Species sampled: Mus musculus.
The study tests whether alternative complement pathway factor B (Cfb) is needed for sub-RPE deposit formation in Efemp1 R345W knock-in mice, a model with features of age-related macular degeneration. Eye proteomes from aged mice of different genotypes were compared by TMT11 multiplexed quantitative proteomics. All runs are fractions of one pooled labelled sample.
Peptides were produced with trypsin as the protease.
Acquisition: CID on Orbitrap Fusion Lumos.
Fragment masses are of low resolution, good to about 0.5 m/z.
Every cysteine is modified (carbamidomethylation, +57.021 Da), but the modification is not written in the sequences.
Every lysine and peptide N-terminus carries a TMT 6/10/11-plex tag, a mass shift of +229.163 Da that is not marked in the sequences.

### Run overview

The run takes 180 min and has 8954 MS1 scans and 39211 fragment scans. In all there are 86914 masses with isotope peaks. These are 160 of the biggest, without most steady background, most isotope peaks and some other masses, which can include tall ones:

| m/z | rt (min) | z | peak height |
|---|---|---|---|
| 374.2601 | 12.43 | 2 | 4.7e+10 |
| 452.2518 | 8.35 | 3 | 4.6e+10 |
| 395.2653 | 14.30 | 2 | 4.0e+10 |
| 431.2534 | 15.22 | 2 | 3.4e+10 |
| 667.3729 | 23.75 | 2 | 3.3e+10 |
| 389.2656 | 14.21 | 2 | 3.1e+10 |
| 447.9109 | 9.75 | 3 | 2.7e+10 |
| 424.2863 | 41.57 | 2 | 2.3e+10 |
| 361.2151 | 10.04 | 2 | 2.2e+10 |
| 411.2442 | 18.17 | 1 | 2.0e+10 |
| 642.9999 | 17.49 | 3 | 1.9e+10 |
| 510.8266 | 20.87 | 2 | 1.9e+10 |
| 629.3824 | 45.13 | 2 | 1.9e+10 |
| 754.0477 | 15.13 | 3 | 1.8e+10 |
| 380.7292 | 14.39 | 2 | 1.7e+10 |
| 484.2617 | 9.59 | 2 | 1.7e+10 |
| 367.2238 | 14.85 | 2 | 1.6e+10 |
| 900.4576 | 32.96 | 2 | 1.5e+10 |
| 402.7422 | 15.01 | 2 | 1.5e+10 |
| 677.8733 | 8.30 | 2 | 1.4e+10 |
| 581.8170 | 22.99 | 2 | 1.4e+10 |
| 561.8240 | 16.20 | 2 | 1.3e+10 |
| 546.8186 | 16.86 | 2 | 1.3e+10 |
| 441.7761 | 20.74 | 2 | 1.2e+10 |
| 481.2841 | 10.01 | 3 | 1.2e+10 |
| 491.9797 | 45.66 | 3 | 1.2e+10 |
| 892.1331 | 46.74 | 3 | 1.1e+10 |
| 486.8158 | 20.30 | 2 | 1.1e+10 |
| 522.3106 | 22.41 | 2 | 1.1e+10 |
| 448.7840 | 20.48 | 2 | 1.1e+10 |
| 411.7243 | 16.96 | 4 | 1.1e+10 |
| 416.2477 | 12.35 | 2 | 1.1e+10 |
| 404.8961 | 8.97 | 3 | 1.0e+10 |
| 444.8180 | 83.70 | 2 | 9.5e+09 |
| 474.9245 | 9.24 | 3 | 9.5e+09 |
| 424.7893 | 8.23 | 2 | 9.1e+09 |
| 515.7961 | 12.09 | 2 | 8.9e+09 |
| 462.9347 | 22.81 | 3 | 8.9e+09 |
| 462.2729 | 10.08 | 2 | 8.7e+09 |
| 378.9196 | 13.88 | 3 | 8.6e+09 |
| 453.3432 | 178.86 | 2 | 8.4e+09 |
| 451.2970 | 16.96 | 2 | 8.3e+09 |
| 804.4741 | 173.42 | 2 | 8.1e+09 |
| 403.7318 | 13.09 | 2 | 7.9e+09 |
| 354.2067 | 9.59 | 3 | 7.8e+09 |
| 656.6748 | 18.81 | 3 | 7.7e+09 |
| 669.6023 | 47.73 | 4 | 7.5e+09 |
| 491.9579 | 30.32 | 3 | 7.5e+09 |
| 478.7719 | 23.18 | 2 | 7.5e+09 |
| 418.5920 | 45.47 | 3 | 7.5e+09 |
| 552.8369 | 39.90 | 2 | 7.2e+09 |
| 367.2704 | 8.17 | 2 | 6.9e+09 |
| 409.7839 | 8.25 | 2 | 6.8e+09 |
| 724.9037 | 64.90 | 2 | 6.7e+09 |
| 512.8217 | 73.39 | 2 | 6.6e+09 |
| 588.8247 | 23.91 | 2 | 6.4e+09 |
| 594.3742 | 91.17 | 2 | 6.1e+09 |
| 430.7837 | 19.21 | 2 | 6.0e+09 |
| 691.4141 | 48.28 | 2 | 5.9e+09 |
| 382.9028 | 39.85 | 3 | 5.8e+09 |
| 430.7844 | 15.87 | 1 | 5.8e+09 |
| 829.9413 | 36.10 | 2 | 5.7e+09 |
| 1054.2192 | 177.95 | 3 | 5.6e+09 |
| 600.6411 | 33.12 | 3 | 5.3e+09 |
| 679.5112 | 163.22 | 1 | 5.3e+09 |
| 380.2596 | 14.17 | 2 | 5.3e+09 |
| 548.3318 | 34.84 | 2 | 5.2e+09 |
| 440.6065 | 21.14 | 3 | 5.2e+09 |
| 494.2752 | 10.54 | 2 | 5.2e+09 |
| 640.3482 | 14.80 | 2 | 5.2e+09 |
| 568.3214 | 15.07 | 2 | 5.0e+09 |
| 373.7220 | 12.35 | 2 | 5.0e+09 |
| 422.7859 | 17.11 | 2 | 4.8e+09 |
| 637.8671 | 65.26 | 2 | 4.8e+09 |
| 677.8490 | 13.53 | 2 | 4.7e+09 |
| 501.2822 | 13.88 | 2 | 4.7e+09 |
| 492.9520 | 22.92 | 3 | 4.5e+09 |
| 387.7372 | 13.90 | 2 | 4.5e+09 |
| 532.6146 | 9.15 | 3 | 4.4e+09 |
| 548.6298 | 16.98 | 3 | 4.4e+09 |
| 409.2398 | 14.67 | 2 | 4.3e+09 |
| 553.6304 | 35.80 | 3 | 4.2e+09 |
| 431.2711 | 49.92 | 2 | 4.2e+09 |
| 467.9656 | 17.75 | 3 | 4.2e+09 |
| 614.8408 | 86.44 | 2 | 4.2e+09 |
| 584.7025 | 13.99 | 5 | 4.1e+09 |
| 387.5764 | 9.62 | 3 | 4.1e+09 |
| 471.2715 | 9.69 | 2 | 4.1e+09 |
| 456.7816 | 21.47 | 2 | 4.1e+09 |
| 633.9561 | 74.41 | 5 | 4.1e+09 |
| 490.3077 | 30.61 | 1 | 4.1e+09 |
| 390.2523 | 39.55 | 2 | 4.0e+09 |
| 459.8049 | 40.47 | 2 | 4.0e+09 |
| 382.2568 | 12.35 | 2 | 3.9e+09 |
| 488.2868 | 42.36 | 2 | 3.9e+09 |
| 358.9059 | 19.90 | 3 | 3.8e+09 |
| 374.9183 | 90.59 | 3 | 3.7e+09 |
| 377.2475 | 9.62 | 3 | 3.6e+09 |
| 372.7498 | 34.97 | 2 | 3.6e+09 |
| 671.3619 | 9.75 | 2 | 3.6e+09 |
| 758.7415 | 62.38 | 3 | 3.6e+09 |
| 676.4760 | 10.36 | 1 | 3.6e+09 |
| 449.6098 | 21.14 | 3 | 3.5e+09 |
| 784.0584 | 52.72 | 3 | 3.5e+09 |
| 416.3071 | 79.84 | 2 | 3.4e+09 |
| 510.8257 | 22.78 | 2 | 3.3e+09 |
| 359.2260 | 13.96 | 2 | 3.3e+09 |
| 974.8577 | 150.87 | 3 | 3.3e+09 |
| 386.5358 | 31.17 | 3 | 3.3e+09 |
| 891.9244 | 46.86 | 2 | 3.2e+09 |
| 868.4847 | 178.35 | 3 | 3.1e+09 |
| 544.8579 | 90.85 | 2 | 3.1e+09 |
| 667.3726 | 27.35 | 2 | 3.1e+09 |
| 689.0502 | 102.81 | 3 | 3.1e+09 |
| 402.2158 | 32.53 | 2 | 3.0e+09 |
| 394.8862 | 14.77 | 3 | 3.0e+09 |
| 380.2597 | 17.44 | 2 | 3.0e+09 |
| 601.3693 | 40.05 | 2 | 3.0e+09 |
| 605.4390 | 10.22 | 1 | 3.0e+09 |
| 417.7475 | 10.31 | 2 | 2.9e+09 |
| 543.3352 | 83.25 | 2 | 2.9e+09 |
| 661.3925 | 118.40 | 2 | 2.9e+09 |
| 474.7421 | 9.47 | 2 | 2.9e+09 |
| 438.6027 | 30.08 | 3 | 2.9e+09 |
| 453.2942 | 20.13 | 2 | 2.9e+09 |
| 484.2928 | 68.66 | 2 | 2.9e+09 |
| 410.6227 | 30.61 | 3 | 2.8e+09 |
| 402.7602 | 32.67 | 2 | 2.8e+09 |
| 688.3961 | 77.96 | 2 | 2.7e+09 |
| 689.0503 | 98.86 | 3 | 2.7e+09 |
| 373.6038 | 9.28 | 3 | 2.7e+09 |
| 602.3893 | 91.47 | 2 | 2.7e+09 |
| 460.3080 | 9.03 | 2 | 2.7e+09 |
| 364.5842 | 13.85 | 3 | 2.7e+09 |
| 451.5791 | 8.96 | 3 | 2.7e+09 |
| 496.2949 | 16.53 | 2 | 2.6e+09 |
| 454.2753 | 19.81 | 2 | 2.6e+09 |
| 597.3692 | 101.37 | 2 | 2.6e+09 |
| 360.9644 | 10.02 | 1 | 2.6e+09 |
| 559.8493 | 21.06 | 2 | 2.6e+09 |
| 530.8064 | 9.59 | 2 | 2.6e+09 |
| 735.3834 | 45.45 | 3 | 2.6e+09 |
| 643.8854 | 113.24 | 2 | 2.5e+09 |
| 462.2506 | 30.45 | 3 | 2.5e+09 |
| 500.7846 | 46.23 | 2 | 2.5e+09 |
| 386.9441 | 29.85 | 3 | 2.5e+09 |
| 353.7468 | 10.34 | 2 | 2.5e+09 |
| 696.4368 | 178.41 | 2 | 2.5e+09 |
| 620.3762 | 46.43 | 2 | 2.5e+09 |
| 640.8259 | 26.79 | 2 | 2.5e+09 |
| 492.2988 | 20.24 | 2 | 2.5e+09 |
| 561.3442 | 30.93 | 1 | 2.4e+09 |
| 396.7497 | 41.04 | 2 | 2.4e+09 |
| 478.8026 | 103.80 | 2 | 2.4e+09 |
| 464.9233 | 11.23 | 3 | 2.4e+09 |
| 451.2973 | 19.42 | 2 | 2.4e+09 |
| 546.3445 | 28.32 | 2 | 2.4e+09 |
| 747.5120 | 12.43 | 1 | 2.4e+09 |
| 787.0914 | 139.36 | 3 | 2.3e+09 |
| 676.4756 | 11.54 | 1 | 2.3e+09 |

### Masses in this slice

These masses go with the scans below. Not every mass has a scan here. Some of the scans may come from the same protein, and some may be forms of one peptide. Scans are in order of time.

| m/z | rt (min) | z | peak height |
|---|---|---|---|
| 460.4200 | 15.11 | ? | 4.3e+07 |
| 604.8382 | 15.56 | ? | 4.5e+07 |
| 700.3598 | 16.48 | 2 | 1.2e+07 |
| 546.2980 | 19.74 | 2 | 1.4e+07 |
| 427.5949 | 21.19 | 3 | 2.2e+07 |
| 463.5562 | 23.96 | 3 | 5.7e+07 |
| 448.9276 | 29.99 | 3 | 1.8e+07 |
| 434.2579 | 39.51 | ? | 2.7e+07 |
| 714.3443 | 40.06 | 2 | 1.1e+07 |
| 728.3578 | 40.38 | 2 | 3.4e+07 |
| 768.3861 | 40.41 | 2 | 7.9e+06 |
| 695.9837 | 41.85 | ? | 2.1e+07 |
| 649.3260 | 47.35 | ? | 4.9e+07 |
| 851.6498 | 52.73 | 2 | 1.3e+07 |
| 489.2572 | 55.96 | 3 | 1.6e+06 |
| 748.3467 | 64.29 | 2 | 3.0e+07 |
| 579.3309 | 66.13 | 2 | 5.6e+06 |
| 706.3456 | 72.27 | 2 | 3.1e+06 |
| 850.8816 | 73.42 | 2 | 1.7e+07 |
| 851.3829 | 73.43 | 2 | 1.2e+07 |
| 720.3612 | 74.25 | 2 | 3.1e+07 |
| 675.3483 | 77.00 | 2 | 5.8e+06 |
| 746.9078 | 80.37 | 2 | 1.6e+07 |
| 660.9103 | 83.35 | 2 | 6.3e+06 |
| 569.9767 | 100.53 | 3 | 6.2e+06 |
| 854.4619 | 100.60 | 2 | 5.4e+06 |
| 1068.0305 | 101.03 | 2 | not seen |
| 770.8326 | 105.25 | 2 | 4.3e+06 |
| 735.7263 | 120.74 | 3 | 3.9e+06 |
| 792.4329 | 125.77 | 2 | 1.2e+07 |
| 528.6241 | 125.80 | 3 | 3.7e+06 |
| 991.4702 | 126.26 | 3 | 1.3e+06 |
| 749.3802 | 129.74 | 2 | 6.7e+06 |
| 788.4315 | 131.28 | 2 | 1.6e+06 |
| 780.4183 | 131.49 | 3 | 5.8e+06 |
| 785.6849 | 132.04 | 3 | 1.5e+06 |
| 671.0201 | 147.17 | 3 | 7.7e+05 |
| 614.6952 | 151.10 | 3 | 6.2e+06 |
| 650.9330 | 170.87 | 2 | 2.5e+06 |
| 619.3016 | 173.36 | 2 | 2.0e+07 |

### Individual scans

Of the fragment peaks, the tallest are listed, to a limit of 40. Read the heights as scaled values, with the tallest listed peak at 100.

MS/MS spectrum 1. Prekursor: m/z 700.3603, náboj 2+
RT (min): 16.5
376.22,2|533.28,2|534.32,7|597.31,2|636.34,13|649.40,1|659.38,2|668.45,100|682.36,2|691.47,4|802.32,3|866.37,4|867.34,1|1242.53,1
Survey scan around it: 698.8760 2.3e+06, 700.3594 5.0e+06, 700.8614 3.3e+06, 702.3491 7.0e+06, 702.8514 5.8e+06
Candidate peptides:
#1 ESSM[+15.9949]ADASK 0.90
Fragment annotation: y3 534.32; p-H2O++ 691.47; b6 866.37; b3 533.28; y1 376.22; y4 649.40

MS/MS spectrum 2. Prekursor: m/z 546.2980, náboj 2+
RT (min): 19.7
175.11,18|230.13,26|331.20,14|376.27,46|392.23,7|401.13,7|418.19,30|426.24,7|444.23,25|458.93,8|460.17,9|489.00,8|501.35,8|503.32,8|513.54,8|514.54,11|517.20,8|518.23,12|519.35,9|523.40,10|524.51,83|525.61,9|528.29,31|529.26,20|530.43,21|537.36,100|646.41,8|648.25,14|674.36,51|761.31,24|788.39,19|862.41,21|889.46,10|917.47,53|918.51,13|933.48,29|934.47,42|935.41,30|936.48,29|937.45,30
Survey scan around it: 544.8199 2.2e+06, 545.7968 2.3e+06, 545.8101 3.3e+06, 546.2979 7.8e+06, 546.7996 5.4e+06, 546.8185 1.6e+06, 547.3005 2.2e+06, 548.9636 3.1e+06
Candidate peptides:
#1 TLTENER 0.95
Fragment annotation: p-H2O++ 537.36; b6 917.47; b4 674.36; y3 418.19; b2 444.23; y6 761.31; b5 788.39; y1 175.11; b1 331.20; y5 648.25; b6 isotope 918.51; a6 889.46; a3 517.20; a4 646.41; b2-H2O 426.24; y3-NH3 401.13

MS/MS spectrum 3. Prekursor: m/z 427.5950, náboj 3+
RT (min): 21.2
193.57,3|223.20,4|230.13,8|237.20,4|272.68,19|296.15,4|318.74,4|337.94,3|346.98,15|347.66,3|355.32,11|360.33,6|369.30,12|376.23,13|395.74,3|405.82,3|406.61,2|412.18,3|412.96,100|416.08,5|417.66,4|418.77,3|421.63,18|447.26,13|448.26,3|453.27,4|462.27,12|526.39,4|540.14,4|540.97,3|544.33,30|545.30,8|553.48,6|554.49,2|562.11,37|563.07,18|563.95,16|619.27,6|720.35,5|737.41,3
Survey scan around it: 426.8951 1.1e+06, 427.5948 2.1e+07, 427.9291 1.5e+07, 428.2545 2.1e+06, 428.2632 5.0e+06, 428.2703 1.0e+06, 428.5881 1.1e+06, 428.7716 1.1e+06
Candidate peptides:
#1 RSYTPAK 0.99
Fragment annotation: y3 544.33; y3++ 272.68; p-H2O+++ 421.63; y1 376.23; y2 447.26; b4++ 369.30; y3 isotope 545.30; b3-NH3 619.27; b5++ 417.66; b6++ 453.27; b4 737.41

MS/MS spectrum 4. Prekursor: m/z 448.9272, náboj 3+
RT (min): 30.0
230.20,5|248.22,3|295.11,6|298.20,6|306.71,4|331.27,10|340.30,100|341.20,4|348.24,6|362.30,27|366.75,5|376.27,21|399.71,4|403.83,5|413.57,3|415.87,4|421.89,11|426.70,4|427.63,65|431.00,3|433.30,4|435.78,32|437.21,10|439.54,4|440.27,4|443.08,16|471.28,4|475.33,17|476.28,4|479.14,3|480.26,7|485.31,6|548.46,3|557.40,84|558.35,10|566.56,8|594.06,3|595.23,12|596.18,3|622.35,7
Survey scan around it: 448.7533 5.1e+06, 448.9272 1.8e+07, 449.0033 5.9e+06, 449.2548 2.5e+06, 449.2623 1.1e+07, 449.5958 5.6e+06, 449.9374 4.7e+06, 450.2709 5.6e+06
Candidate peptides:
#1 LHDQM[+15.9949]VK 0.95
Fragment annotation: b5++ 435.78; b4++ 362.30; y1 376.27; y2 475.33; p-H2O+++ 443.08; b3 595.23; b2 480.26; y3 622.35; b6++ 485.31; y5++ 433.30; y2 isotope 476.28; b3 isotope 596.18

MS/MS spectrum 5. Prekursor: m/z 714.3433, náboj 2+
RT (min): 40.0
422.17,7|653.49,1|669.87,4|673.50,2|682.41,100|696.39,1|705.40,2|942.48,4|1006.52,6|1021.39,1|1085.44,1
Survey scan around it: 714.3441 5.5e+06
Candidate peptides:
#1 LGM[+15.9949]AVSSDSCR 0.60
Fragment annotation: y3 422.17; b8 1006.52

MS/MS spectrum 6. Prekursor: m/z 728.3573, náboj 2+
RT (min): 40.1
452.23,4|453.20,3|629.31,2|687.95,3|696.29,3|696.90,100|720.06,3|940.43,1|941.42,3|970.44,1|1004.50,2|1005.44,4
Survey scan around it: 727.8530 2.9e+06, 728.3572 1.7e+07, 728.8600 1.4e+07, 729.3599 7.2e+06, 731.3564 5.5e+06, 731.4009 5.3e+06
Candidate peptides:
#1 QEAAIM[+15.9949]DYNR 0.60
Fragment annotation: y3 452.23; y5-H2O 696.29; b7 1004.50; b4 629.31

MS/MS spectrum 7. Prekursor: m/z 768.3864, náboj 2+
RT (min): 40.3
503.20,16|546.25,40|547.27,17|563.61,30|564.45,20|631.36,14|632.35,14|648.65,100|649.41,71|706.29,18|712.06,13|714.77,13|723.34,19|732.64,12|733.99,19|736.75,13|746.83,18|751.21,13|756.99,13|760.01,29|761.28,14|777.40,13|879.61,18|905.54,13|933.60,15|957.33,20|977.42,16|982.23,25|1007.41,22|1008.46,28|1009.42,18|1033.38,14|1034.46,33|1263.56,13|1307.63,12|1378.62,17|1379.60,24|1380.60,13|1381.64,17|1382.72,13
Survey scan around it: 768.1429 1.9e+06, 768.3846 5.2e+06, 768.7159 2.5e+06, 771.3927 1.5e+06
Candidate peptides:
#1 GCLAESGEQTVR 0.90
Fragment annotation: y4 503.20; y5 632.35; b4 631.36; b8 1033.38; y8 905.54

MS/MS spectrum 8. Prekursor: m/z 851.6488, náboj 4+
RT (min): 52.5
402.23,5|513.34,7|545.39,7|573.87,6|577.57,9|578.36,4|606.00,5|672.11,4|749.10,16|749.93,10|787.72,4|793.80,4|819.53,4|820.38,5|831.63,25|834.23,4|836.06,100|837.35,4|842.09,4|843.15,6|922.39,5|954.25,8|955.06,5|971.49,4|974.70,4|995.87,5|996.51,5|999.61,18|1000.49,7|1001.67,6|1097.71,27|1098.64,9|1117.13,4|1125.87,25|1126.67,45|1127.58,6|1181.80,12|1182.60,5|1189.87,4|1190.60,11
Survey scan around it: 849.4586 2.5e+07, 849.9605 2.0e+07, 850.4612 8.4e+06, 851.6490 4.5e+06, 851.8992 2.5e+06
Candidate peptides: unassigned

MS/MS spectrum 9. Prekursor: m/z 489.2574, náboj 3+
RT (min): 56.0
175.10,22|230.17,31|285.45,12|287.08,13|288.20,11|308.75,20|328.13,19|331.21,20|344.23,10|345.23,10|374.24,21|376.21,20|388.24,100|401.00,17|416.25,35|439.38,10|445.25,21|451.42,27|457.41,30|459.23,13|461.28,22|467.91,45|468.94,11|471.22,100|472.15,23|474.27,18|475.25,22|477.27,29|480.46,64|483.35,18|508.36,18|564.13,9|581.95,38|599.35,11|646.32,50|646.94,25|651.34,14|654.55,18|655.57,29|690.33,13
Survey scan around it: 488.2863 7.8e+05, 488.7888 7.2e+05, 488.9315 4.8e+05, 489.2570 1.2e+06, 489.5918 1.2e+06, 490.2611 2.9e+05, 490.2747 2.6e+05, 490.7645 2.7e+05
Candidate peptides:
#1 DRDAQSIFER 0.99
Fragment annotation: b9++ 646.32; b8++ 581.95; y3 451.42; y1 175.10; b3++ 308.75; b7++ 508.36; y5 651.34; b3-NH3 599.35; b4++ 344.23; y4 564.13

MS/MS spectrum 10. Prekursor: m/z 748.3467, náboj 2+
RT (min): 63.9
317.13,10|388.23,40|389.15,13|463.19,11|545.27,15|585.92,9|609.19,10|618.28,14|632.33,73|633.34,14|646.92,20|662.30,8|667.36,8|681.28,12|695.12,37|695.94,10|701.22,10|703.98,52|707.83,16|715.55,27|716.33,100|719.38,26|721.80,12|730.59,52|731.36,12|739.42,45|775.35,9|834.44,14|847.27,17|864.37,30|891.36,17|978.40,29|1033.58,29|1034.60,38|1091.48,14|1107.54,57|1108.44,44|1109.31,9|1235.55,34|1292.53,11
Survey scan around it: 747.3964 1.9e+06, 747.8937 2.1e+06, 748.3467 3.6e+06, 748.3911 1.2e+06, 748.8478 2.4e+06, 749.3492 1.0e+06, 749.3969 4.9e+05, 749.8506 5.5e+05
Candidate peptides:
#1 SAPFSDGSEQGNA 0.99
Fragment annotation: b4 632.33; b9 1107.54; p-H2O++ 739.42; y11 1108.44; b2 388.23; b10 1235.55; y9 864.37; b8 978.40; b5 719.38; y9-NH3 847.27; b7 891.36; b4 isotope 633.34; y11-NH3 1091.48; b6 834.44; y4 389.15; b11 1292.53; b1 317.13; b5-H2O 701.22; y11 isotope 1109.31; y7 662.30

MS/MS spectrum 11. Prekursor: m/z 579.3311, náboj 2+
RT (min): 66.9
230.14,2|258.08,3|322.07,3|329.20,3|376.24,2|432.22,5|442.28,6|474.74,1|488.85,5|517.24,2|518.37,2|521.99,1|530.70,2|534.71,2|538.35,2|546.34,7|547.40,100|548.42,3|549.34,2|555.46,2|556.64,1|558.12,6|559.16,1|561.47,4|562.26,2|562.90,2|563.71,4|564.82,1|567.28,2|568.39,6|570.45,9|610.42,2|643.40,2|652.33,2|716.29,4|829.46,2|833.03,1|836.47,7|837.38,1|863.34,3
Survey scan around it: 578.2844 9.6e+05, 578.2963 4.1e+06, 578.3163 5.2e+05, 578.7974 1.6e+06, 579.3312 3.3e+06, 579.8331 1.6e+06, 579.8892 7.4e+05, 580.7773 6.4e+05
Candidate peptides:
#1 VIPAPEM[+15.9949]R 0.90
Fragment annotation: p-H2O++ 570.45; b6 836.47; b2 442.28; y6 716.29; b1 329.20; y2 322.07; b4 610.42; b6 isotope 837.38

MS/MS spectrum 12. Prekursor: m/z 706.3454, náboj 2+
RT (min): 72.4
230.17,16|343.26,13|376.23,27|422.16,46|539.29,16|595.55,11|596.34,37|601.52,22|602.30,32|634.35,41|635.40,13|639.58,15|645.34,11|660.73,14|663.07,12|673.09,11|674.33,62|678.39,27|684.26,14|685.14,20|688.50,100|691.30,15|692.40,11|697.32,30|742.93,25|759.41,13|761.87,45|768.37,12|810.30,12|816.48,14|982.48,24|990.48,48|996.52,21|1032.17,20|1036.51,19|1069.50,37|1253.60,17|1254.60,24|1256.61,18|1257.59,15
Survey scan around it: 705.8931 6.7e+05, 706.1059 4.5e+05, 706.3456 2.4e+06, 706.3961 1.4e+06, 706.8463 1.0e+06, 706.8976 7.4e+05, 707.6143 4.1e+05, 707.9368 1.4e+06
Candidate peptides:
#1 LGMAVSSDSCR 0.90
Fragment annotation: b8 990.48; y3 422.16; y10 1069.50; b4 602.30; p-H2O++ 697.32; b1 343.26; y7 810.30

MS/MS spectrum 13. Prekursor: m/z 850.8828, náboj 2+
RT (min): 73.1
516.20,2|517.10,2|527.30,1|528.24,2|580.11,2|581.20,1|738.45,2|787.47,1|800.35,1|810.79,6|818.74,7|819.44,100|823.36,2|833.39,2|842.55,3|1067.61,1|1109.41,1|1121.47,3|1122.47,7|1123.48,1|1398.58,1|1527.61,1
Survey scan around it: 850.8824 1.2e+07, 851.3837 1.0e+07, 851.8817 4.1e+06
Candidate peptides:
#1 CNNGFALDM[+15.9949]EER 0.45
Fragment annotation: b8 1121.47

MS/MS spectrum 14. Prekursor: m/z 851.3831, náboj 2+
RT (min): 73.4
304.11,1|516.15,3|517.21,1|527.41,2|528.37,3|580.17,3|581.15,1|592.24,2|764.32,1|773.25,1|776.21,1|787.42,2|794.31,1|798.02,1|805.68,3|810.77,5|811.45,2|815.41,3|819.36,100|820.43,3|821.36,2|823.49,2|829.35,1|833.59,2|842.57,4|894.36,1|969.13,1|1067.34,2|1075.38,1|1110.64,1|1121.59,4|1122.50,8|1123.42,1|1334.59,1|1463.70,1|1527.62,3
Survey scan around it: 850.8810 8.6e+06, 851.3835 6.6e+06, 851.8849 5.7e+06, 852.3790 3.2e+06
Candidate peptides:
#1 CNN[+0.9840]GFALDM[+15.9949]EER 0.25
#2 CNNGFALDM[+15.9949]EER isolated at M+1 0.05
#3 CN[+0.9840]NGFALDM[+15.9949]EER 0.05
Deamidation and a 13C precursor both add about 1 Da.
Fragment annotation, taking the likeliest candidate: b8 1122.50; p-H2O++ 842.57; b11 1527.62; y4 580.17; b6 894.36; y4 isotope 581.15; b8 isotope 1123.42; y2 304.11

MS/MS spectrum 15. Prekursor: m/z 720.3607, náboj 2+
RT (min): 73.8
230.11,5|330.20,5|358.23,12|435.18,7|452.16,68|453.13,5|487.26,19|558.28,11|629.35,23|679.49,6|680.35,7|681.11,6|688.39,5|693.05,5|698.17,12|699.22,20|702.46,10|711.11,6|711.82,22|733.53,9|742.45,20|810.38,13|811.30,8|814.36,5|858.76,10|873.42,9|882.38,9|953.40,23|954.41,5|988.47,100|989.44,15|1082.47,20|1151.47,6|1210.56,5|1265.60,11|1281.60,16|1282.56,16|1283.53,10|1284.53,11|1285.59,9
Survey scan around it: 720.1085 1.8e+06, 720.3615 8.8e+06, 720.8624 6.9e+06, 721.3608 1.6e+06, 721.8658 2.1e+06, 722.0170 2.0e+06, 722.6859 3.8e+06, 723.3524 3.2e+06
Candidate peptides:
#1 QEAAIMDYNR 0.99
Fragment annotation: b7 988.47; y3 452.16; b4 629.35; y8 953.40; b5 742.45; y9 1082.47; b2 487.26; b7 isotope 989.44; y5 698.17; b1 358.23; b3 558.28; b9 1265.60; b6 873.42; y7 882.38; y6 811.30; y5-H2O 680.35; y3-NH3 435.18; b8 1151.47; y8 isotope 954.41; y3 isotope 453.13; a1 330.20

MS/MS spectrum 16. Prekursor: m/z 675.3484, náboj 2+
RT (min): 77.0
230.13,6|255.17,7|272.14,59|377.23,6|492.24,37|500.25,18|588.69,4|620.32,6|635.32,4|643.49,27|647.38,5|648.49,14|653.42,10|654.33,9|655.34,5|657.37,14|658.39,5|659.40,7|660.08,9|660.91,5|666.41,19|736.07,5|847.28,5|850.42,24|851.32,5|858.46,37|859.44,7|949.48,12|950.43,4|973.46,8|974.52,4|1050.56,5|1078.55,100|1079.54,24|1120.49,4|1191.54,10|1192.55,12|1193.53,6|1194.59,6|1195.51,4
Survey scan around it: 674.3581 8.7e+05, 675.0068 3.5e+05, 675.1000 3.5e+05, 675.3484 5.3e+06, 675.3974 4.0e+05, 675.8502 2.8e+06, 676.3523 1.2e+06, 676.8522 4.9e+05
Candidate peptides:
#1 FDGATEVEPR 0.99
Fragment annotation: b8 1078.55; y2 272.14; b2 492.24; y8 858.46; b6 850.42; b8 isotope 1079.54; p-H2O++ 666.41; y4 500.25; b7 949.48; y9 973.46; y2-NH3 255.17; y8 isotope 859.44; b4 620.32; b1 377.23; a8 1050.56; b6 isotope 851.32; y9 isotope 974.52; b7 isotope 950.43

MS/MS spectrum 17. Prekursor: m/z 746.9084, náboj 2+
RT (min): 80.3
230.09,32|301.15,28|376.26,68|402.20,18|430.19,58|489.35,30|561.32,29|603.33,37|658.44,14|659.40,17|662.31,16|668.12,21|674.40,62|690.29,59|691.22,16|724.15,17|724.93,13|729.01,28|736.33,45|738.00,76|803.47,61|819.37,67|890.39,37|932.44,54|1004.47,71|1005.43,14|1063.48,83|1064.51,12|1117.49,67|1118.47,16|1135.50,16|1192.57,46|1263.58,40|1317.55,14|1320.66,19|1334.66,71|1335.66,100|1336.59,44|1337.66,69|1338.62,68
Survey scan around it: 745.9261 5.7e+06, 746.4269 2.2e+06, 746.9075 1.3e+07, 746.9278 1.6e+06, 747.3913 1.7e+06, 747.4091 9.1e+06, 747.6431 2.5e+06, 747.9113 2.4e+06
Candidate peptides:
#1 AEMEEANIK 0.99
Fragment annotation: y7 1063.48; p-H2O++ 738.00; b7 1004.47; y1 376.26; b8 1117.49; b5 819.37; y4 674.40; y5 803.47; b4 690.29; b2 430.19; y6 932.44; y8 1192.57; b6 890.39; y3 603.33; y2 489.35; b3 561.32; b1 301.15; a2 402.20; b4 isotope 691.22; b8 isotope 1118.47; a4 662.31; b7 isotope 1005.43; y7 isotope 1064.51

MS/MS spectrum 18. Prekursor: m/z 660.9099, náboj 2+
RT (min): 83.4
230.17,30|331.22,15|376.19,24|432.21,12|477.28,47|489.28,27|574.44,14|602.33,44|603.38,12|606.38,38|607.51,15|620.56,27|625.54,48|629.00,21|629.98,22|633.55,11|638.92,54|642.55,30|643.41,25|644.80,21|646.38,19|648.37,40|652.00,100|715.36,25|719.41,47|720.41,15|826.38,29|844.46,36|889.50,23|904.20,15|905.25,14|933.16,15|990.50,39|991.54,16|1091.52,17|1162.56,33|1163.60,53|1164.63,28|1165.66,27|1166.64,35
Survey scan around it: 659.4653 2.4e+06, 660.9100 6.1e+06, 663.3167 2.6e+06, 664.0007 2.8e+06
Candidate peptides:
#1 TTGIIETK 0.99
Fragment annotation: p-H2O++ 652.00; y2 477.28; y4 719.41; b4 602.33; y7 990.50; y3 606.38; b6 844.46; b6-H2O 826.38; b3 489.28; b5 715.36; y1 376.19; y6 889.50; y7 isotope 991.54; b1 331.22; y4 isotope 720.41; y3 isotope 607.51; b4 isotope 603.38; b2 432.21

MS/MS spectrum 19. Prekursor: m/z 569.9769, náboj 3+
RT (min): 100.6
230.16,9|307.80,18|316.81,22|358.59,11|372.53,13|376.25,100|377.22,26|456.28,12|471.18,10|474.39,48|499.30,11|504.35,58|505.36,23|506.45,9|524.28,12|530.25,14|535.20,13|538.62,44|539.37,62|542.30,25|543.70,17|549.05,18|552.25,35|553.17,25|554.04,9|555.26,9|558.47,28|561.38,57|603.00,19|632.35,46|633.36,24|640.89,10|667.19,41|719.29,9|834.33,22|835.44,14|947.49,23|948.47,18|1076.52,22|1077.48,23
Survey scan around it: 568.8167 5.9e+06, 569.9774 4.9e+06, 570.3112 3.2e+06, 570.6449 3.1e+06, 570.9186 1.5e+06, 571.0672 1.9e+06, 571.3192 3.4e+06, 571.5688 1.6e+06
Candidate peptides:
#1 DSSLSDLEQQK 0.99
Fragment annotation: y1 376.25; y2 504.35; b7++ 474.39; y3 or b4 632.35; b8++ or y7++ 538.62; b10++ 667.19; y1 isotope 377.22; b7 947.49; y2 isotope 505.36; b6 834.33; y3++ or b4++ 316.81; y7 or b8 1076.52; b9++ 603.00; b6 isotope 835.44; b5 719.29

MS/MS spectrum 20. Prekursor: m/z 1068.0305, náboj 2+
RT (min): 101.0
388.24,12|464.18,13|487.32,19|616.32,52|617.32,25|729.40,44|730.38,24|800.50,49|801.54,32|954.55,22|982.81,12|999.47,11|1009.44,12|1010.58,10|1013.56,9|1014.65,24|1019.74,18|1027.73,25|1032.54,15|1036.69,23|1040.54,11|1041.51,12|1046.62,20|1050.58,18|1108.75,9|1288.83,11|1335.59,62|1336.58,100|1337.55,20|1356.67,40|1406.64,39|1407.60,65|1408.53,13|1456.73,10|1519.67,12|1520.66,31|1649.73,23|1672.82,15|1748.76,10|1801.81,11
Candidate peptides:
#1 SAVEIAPTQVTETDECR 0.90
Fragment annotation: y11 1335.59; b4 616.32; b6 800.50; b5 729.40; y12 1406.64; b6 isotope 801.54; b4 isotope 617.32; b5 isotope 730.38; b3 487.32; y3 464.18; y8 1009.44; y13 1519.67; b2 388.24; y16-NH3 1801.81; y8 isotope 1010.58; b9-H2O 1108.75

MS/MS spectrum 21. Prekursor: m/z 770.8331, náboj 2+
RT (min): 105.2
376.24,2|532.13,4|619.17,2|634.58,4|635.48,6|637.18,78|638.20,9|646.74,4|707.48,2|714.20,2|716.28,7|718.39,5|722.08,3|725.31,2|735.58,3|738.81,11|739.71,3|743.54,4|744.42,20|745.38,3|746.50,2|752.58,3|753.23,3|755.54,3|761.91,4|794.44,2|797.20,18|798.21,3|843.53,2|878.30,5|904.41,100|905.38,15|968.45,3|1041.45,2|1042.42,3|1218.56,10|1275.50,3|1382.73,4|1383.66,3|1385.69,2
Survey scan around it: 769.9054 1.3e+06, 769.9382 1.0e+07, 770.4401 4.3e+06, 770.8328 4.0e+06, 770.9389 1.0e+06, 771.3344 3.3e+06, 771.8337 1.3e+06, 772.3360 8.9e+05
Candidate peptides:
#1 LCQLCPGCGCS 0.85
Fragment annotation: b5 904.41; y6 637.18; b4 744.42; y7 797.20; b5 isotope 905.38; b8 1218.56; y6 isotope 638.20; p-H2O++ 761.91; b4 isotope 745.38; b9 1275.50; y7 isotope 798.21; b7-NH3 1041.45; y6-H2O 619.17

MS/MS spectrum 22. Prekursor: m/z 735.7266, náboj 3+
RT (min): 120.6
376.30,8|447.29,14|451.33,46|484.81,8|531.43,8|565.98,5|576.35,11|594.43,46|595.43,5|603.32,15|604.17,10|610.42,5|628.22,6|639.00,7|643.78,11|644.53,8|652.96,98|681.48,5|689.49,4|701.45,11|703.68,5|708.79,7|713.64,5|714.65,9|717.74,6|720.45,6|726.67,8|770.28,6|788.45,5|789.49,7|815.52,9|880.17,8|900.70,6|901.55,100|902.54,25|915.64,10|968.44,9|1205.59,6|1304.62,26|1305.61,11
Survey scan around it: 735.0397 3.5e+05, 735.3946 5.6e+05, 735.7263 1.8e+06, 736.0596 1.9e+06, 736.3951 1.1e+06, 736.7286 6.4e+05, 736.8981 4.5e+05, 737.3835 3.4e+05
Candidate peptides:
#1 TQEISSEGSGVPDLEAK 0.99
Fragment annotation: y6 901.55; b11++ 652.96; b10-H2O++ 594.43; y6++ 451.33; b11 1304.62; y6 isotope 902.54; b10++ 603.32; y2 447.29; b11-H2O++ 643.78; b4 701.45; b11 isotope 1305.61; y3 576.35; b16++ 915.64; b14++ 815.52; b15++ 880.17; y1 376.30; b8++ 531.43; b10 1205.59; b5 788.45; b9-H2O++ 565.98; y4 689.49

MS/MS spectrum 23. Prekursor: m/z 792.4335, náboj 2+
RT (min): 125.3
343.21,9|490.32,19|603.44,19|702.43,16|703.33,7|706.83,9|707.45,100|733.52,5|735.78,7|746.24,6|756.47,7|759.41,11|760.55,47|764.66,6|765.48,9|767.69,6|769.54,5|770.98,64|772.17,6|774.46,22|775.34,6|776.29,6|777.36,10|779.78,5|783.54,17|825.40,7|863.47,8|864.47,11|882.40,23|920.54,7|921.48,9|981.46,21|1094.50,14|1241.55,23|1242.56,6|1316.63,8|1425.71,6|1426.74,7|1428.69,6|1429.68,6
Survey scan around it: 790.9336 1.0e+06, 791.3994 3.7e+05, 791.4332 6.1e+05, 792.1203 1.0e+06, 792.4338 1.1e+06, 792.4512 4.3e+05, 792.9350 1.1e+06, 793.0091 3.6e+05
Candidate peptides:
#1 LFIVGSNSSSSTR 0.90
Fragment annotation: y12 1241.55; y9 882.40; y10 981.46; b2 490.32; b3 603.44; p-H2O++ 783.54; b4 702.43; y11 1094.50; b5 759.41; b1 343.21; y8 825.40; b4 isotope 703.33; y12 isotope 1242.56

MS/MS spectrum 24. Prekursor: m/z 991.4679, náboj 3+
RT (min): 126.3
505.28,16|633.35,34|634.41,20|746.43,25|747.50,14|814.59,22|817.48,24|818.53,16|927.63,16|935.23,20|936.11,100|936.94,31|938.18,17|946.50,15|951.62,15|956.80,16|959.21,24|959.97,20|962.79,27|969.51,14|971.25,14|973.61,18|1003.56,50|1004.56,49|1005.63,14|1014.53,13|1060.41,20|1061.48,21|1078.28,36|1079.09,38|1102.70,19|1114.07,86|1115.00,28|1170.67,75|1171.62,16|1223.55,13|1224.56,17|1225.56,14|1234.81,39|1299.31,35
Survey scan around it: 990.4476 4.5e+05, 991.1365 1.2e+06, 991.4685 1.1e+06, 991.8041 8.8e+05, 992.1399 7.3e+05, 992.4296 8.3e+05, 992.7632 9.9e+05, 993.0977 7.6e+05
Candidate peptides:
#1 HIDCAYAYCN[+0.9840]ENEVGEAIQEK 0.70
#2 HIDCAYAYCNEN[+0.9840]EVGEAIQEK 0.15
Localization is not certain.
Fragment annotation, taking the likeliest candidate: b13++ 936.11; b17++ 1114.07; b18++ 1170.67; y7 1003.56; b19++ 1234.81; b16++ 1078.28; b20++ 1299.31; y3 633.35; y4 746.43; y5 817.48; b11++ 814.59; b7 1060.41; y8 1102.70; y2 505.28; y14++ 956.80; y5 isotope 818.53; y6 946.50; y4 isotope 747.50; b8 1223.55

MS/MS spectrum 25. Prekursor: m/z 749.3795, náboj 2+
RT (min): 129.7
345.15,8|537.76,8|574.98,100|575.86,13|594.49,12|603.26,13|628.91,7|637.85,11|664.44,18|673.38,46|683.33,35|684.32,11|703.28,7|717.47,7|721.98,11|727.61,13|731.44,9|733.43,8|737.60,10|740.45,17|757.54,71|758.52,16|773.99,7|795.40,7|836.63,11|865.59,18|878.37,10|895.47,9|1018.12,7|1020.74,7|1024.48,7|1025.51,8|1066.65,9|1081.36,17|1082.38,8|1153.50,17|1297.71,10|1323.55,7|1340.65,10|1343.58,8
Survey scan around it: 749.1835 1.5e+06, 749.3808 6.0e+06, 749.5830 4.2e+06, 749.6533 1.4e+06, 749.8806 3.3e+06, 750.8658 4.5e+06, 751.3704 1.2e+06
Candidate peptides:
#1 DEEFQFQGLR 0.99
Fragment annotation: y9 or b7 1153.50; p-H2O++ 740.45; b3 603.26; b5 878.37; y6-NH3 731.44; y7 895.47; b6 1025.51; y8 1024.48; b9 1323.55

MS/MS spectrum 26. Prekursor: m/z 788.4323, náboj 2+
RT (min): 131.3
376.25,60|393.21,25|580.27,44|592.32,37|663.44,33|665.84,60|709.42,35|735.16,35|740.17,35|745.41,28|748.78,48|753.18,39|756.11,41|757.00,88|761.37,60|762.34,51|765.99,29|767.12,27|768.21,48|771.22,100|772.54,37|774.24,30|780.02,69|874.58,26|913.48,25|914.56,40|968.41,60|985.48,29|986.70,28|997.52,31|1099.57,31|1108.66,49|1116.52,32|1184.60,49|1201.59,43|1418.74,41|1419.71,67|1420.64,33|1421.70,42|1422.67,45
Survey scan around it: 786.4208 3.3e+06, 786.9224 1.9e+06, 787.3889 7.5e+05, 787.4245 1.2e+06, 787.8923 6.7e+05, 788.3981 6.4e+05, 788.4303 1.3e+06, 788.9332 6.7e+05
Candidate peptides:
#1 YAQAGFEGFK 0.80
Fragment annotation: y1 376.25; y3 580.27; b3 592.32; y4 709.42; b4 663.44; y6 913.48; b1 393.21

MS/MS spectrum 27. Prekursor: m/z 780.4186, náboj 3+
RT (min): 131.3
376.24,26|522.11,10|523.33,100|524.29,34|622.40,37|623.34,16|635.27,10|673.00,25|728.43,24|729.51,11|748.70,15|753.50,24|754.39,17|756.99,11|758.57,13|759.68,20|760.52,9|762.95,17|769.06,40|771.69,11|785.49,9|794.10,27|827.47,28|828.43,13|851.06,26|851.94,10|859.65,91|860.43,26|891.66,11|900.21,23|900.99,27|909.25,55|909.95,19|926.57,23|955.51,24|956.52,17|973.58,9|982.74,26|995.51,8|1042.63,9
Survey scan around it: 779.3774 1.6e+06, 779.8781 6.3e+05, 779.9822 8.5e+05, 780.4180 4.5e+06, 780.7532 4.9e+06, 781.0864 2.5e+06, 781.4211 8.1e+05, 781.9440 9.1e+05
Candidate peptides:
#1 VNGEVVQSSNTNQMVFK 0.99
Fragment annotation: y2 523.33; b14++ 859.65; b15++ 909.25; y3 622.40; y2 isotope 524.29; b6 827.47; b13++ 794.10; y1 376.24; b16++ 982.74; b11++ 673.00; b5 728.43; y4 753.50; b7 955.51; b7 isotope 956.52; y3 isotope 623.34; b6 isotope 828.43; b5 isotope 729.51; y11++ 756.99; b8++ 522.11; b8 1042.63; b16-H2O++ 973.58; y6 995.51

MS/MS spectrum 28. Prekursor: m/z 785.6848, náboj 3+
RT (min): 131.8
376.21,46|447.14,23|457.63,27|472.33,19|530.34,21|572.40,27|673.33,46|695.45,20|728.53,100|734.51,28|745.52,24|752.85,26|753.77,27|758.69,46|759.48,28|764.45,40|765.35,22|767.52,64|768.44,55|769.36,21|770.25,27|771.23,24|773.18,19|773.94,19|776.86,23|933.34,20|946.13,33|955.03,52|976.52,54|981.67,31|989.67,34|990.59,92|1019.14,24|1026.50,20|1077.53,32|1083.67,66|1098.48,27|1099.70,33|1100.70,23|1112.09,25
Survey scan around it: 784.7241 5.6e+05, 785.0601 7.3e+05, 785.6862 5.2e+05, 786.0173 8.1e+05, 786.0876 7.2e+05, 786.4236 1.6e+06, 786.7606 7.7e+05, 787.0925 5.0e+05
Candidate peptides:
#1 DNLTLW[+3.9949]TSDQQDEEAGEGN 0.40
Fragment annotation: b15++ 990.59; b17++ 1083.67; b6 976.52; b14++ 955.03; b4 673.33; y4 376.21; b14-H2O++ 946.13; b7 1077.53; b15-H2O++ 981.67; b3 572.40; b18++ 1112.09; b16++ 1019.14; y5 447.14; b10-H2O++ 695.45

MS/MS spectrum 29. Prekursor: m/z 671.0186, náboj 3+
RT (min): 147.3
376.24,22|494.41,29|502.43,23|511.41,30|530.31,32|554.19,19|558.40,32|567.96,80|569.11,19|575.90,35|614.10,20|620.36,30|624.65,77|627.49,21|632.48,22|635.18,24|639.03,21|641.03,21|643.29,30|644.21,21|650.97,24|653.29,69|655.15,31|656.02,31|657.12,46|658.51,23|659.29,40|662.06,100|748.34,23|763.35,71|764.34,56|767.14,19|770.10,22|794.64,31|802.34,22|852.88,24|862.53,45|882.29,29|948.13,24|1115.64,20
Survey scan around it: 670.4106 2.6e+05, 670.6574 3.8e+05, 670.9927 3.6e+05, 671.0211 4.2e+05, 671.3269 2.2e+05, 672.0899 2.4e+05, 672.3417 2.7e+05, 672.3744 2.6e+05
Candidate peptides:
#1 DNSQSILYLQM[+15.9949]NALR 0.60
Fragment annotation: b13++ 862.53; b8++ 575.90; y5 620.36; b7++ 494.41; y6 748.34; b9++ 632.48; b11++ 770.10

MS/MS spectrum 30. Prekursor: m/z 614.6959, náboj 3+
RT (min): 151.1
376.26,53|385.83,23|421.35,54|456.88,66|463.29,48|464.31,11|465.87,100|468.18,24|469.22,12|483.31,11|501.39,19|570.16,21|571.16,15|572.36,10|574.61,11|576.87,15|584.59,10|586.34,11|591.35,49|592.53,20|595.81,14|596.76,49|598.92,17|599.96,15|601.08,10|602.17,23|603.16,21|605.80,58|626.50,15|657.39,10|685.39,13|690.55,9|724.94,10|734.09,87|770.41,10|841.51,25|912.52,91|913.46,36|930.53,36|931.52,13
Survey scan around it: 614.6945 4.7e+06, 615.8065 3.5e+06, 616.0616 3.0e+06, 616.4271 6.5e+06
Candidate peptides:
#1 LDQALAAPELQSK 0.99
Fragment annotation: y6++ 465.87; b7 912.52; b12++ 734.09; b7++ 456.88; b6++ 421.35; y1 376.26; y3 591.35; y2 463.29; b7 isotope 913.46; y6 930.53; b6 841.51; y3 isotope 592.53; y7++ 501.39; b10++ 626.50; y6 isotope 931.52; y2 isotope 464.31; b3 586.34; b12-H2O++ 724.94; b5 770.41; b4 657.39; b11++ 690.55

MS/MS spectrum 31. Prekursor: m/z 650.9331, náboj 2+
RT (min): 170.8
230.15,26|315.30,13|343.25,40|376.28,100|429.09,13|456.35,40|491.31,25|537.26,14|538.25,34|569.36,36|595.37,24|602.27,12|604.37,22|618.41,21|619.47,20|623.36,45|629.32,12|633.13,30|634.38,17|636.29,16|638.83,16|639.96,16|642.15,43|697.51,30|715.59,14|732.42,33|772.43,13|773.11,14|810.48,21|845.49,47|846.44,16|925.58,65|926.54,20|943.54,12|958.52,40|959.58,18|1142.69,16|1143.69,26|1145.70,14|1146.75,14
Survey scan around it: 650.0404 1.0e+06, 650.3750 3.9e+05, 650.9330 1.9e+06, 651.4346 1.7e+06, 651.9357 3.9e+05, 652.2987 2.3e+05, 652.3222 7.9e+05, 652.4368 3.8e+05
Candidate peptides:
#1 LIIQLDK 0.99
Fragment annotation: y1 376.28; b6 925.58; y5 845.49; p-H2O++ 642.15; y6 958.52; b1 343.25; b2 456.35; b3 569.36; y4 732.42; b4 697.51; y2 491.31; y3 604.37; b5 810.48; b6 isotope 926.54; y6 isotope 959.58; y5 isotope 846.44; a1 315.30

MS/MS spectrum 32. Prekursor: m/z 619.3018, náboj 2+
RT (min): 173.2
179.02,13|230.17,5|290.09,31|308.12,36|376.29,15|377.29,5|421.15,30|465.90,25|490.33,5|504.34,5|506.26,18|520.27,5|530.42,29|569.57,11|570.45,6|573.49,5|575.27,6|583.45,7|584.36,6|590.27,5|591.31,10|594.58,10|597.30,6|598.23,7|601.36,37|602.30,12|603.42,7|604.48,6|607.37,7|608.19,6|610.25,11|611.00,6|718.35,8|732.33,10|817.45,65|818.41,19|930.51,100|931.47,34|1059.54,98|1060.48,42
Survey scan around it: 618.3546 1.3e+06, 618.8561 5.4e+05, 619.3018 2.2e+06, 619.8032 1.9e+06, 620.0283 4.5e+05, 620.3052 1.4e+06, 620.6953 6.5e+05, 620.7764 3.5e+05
Candidate peptides:
#1 EFPDVLEC 0.99
Fragment annotation: b6 930.51; b7 1059.54; b5 817.45; b7 isotope 1060.48; y2 308.12; b6 isotope 931.47; y2-H2O 290.09; y3 421.15; b5 isotope 818.41; b2 506.26; y1 179.02; p-H2O++ 610.25; y6 732.33; b4 718.35; a3 575.27; y4 520.27

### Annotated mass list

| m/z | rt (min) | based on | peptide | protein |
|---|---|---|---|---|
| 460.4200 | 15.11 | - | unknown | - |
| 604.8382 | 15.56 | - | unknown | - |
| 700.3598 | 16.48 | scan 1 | ESSM[+15.9949]ADASK | Sin3a |
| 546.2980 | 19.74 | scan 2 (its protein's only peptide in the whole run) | TLTENER | Rnaseh2a (rests on one peptide) |
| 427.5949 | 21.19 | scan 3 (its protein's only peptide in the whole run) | RSYTPAK | Hspa12a (rests on one peptide) |
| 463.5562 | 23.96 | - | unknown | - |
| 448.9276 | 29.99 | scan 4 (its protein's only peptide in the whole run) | LHDQM[+15.9949]VK | Ube4a (rests on one peptide) |
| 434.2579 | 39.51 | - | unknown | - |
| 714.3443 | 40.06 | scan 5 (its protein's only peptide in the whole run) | LGM[+15.9949]AVSSDSCR (uncertain) | Commd6, if the peptide is right (rests on one peptide) |
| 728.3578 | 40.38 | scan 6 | QEAAIM[+15.9949]DYNR (uncertain) | Lamc1, if the peptide is right |
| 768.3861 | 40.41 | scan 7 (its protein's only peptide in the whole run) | GCLAESGEQTVR | Gpr179 (rests on one peptide) |
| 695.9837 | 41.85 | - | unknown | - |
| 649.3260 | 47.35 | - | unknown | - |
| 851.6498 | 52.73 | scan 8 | unknown | - |
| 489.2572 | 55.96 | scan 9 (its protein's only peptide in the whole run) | DRDAQSIFER | Rnf113a1 (rests on one peptide) |
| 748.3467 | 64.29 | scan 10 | SAPFSDGSEQGNA | Pzp |
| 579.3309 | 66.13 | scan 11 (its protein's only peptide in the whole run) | VIPAPEM[+15.9949]R | Igfbp5 (rests on one peptide) |
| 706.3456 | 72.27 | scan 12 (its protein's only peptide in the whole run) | LGMAVSSDSCR | Commd6 (rests on one peptide) |
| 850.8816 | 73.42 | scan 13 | CNNGFALDM[+15.9949]EER (only a guess) | Fbn2, if the peptide is right |
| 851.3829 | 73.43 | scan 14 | CNN[+0.9840]GFALDM[+15.9949]EER (only a guess) | Fbn2, if the peptide is right |
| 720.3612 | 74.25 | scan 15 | QEAAIMDYNR | Lamc1 |
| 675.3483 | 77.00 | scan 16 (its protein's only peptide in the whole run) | FDGATEVEPR | Wnt4 (rests on one peptide) |
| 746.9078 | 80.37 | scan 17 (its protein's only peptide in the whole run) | AEMEEANIK | Dhrs7b (rests on one peptide) |
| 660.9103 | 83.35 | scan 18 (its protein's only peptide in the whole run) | TTGIIETK | Gnat2 (rests on one peptide) |
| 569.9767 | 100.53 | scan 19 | DSSLSDLEQQK | Dst |
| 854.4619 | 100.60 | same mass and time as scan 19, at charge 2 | DSSLSDLEQQK | Dst |
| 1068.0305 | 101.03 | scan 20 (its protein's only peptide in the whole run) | SAVEIAPTQVTETDECR | Ltbp3 (rests on one peptide) |
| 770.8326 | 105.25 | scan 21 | LCQLCPGCGCS | Tf |
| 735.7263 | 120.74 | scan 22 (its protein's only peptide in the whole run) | TQEISSEGSGVPDLEAK | Ehbp1l1 (rests on one peptide) |
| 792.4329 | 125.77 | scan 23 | LFIVGSNSSSSTR | Gclm |
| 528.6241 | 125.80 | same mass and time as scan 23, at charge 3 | LFIVGSNSSSSTR | Gclm |
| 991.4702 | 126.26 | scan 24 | HIDCAYAYCN[+0.9840]ENEVGEAIQEK (site uncertain) | Akr1b8 |
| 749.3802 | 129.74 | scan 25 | DEEFQFQGLR | Dst |
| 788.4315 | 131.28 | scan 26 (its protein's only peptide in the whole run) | YAQAGFEGFK (uncertain) | Snrnp200, if the peptide is right (rests on one peptide) |
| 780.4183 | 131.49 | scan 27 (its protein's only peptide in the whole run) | VNGEVVQSSNTNQMVFK | Fahd2a (rests on one peptide) |
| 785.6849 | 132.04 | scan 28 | DNLTLW[+3.9949]TSDQQDEEAGEGN (only a guess) | Ywhah, if the peptide is right |
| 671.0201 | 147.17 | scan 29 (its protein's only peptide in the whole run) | DNSQSILYLQM[+15.9949]NALR (uncertain) | Ighv7-3, if the peptide is right (rests on one peptide) |
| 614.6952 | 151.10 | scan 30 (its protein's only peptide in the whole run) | LDQALAAPELQSK | Evc2 (rests on one peptide) |
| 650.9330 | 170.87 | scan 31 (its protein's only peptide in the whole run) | LIIQLDK | Slc34a2 (or a close relative) (rests on one peptide) |
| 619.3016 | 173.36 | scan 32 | EFPDVLEC | Gclm |

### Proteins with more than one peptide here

- Scans 19 and 25: 2 peptides of Isoform 5 of Dystonin (Dst, Q91ZU6-5). These scans cover residues 1259-1269 and 2073-2082 of its 2639 residues.
- Scans 23 and 32: 2 peptides of Glutamate--cysteine ligase regulatory subunit (Gclm, O09172). These scans cover residues 65-72 and 95-107 of its 274 residues.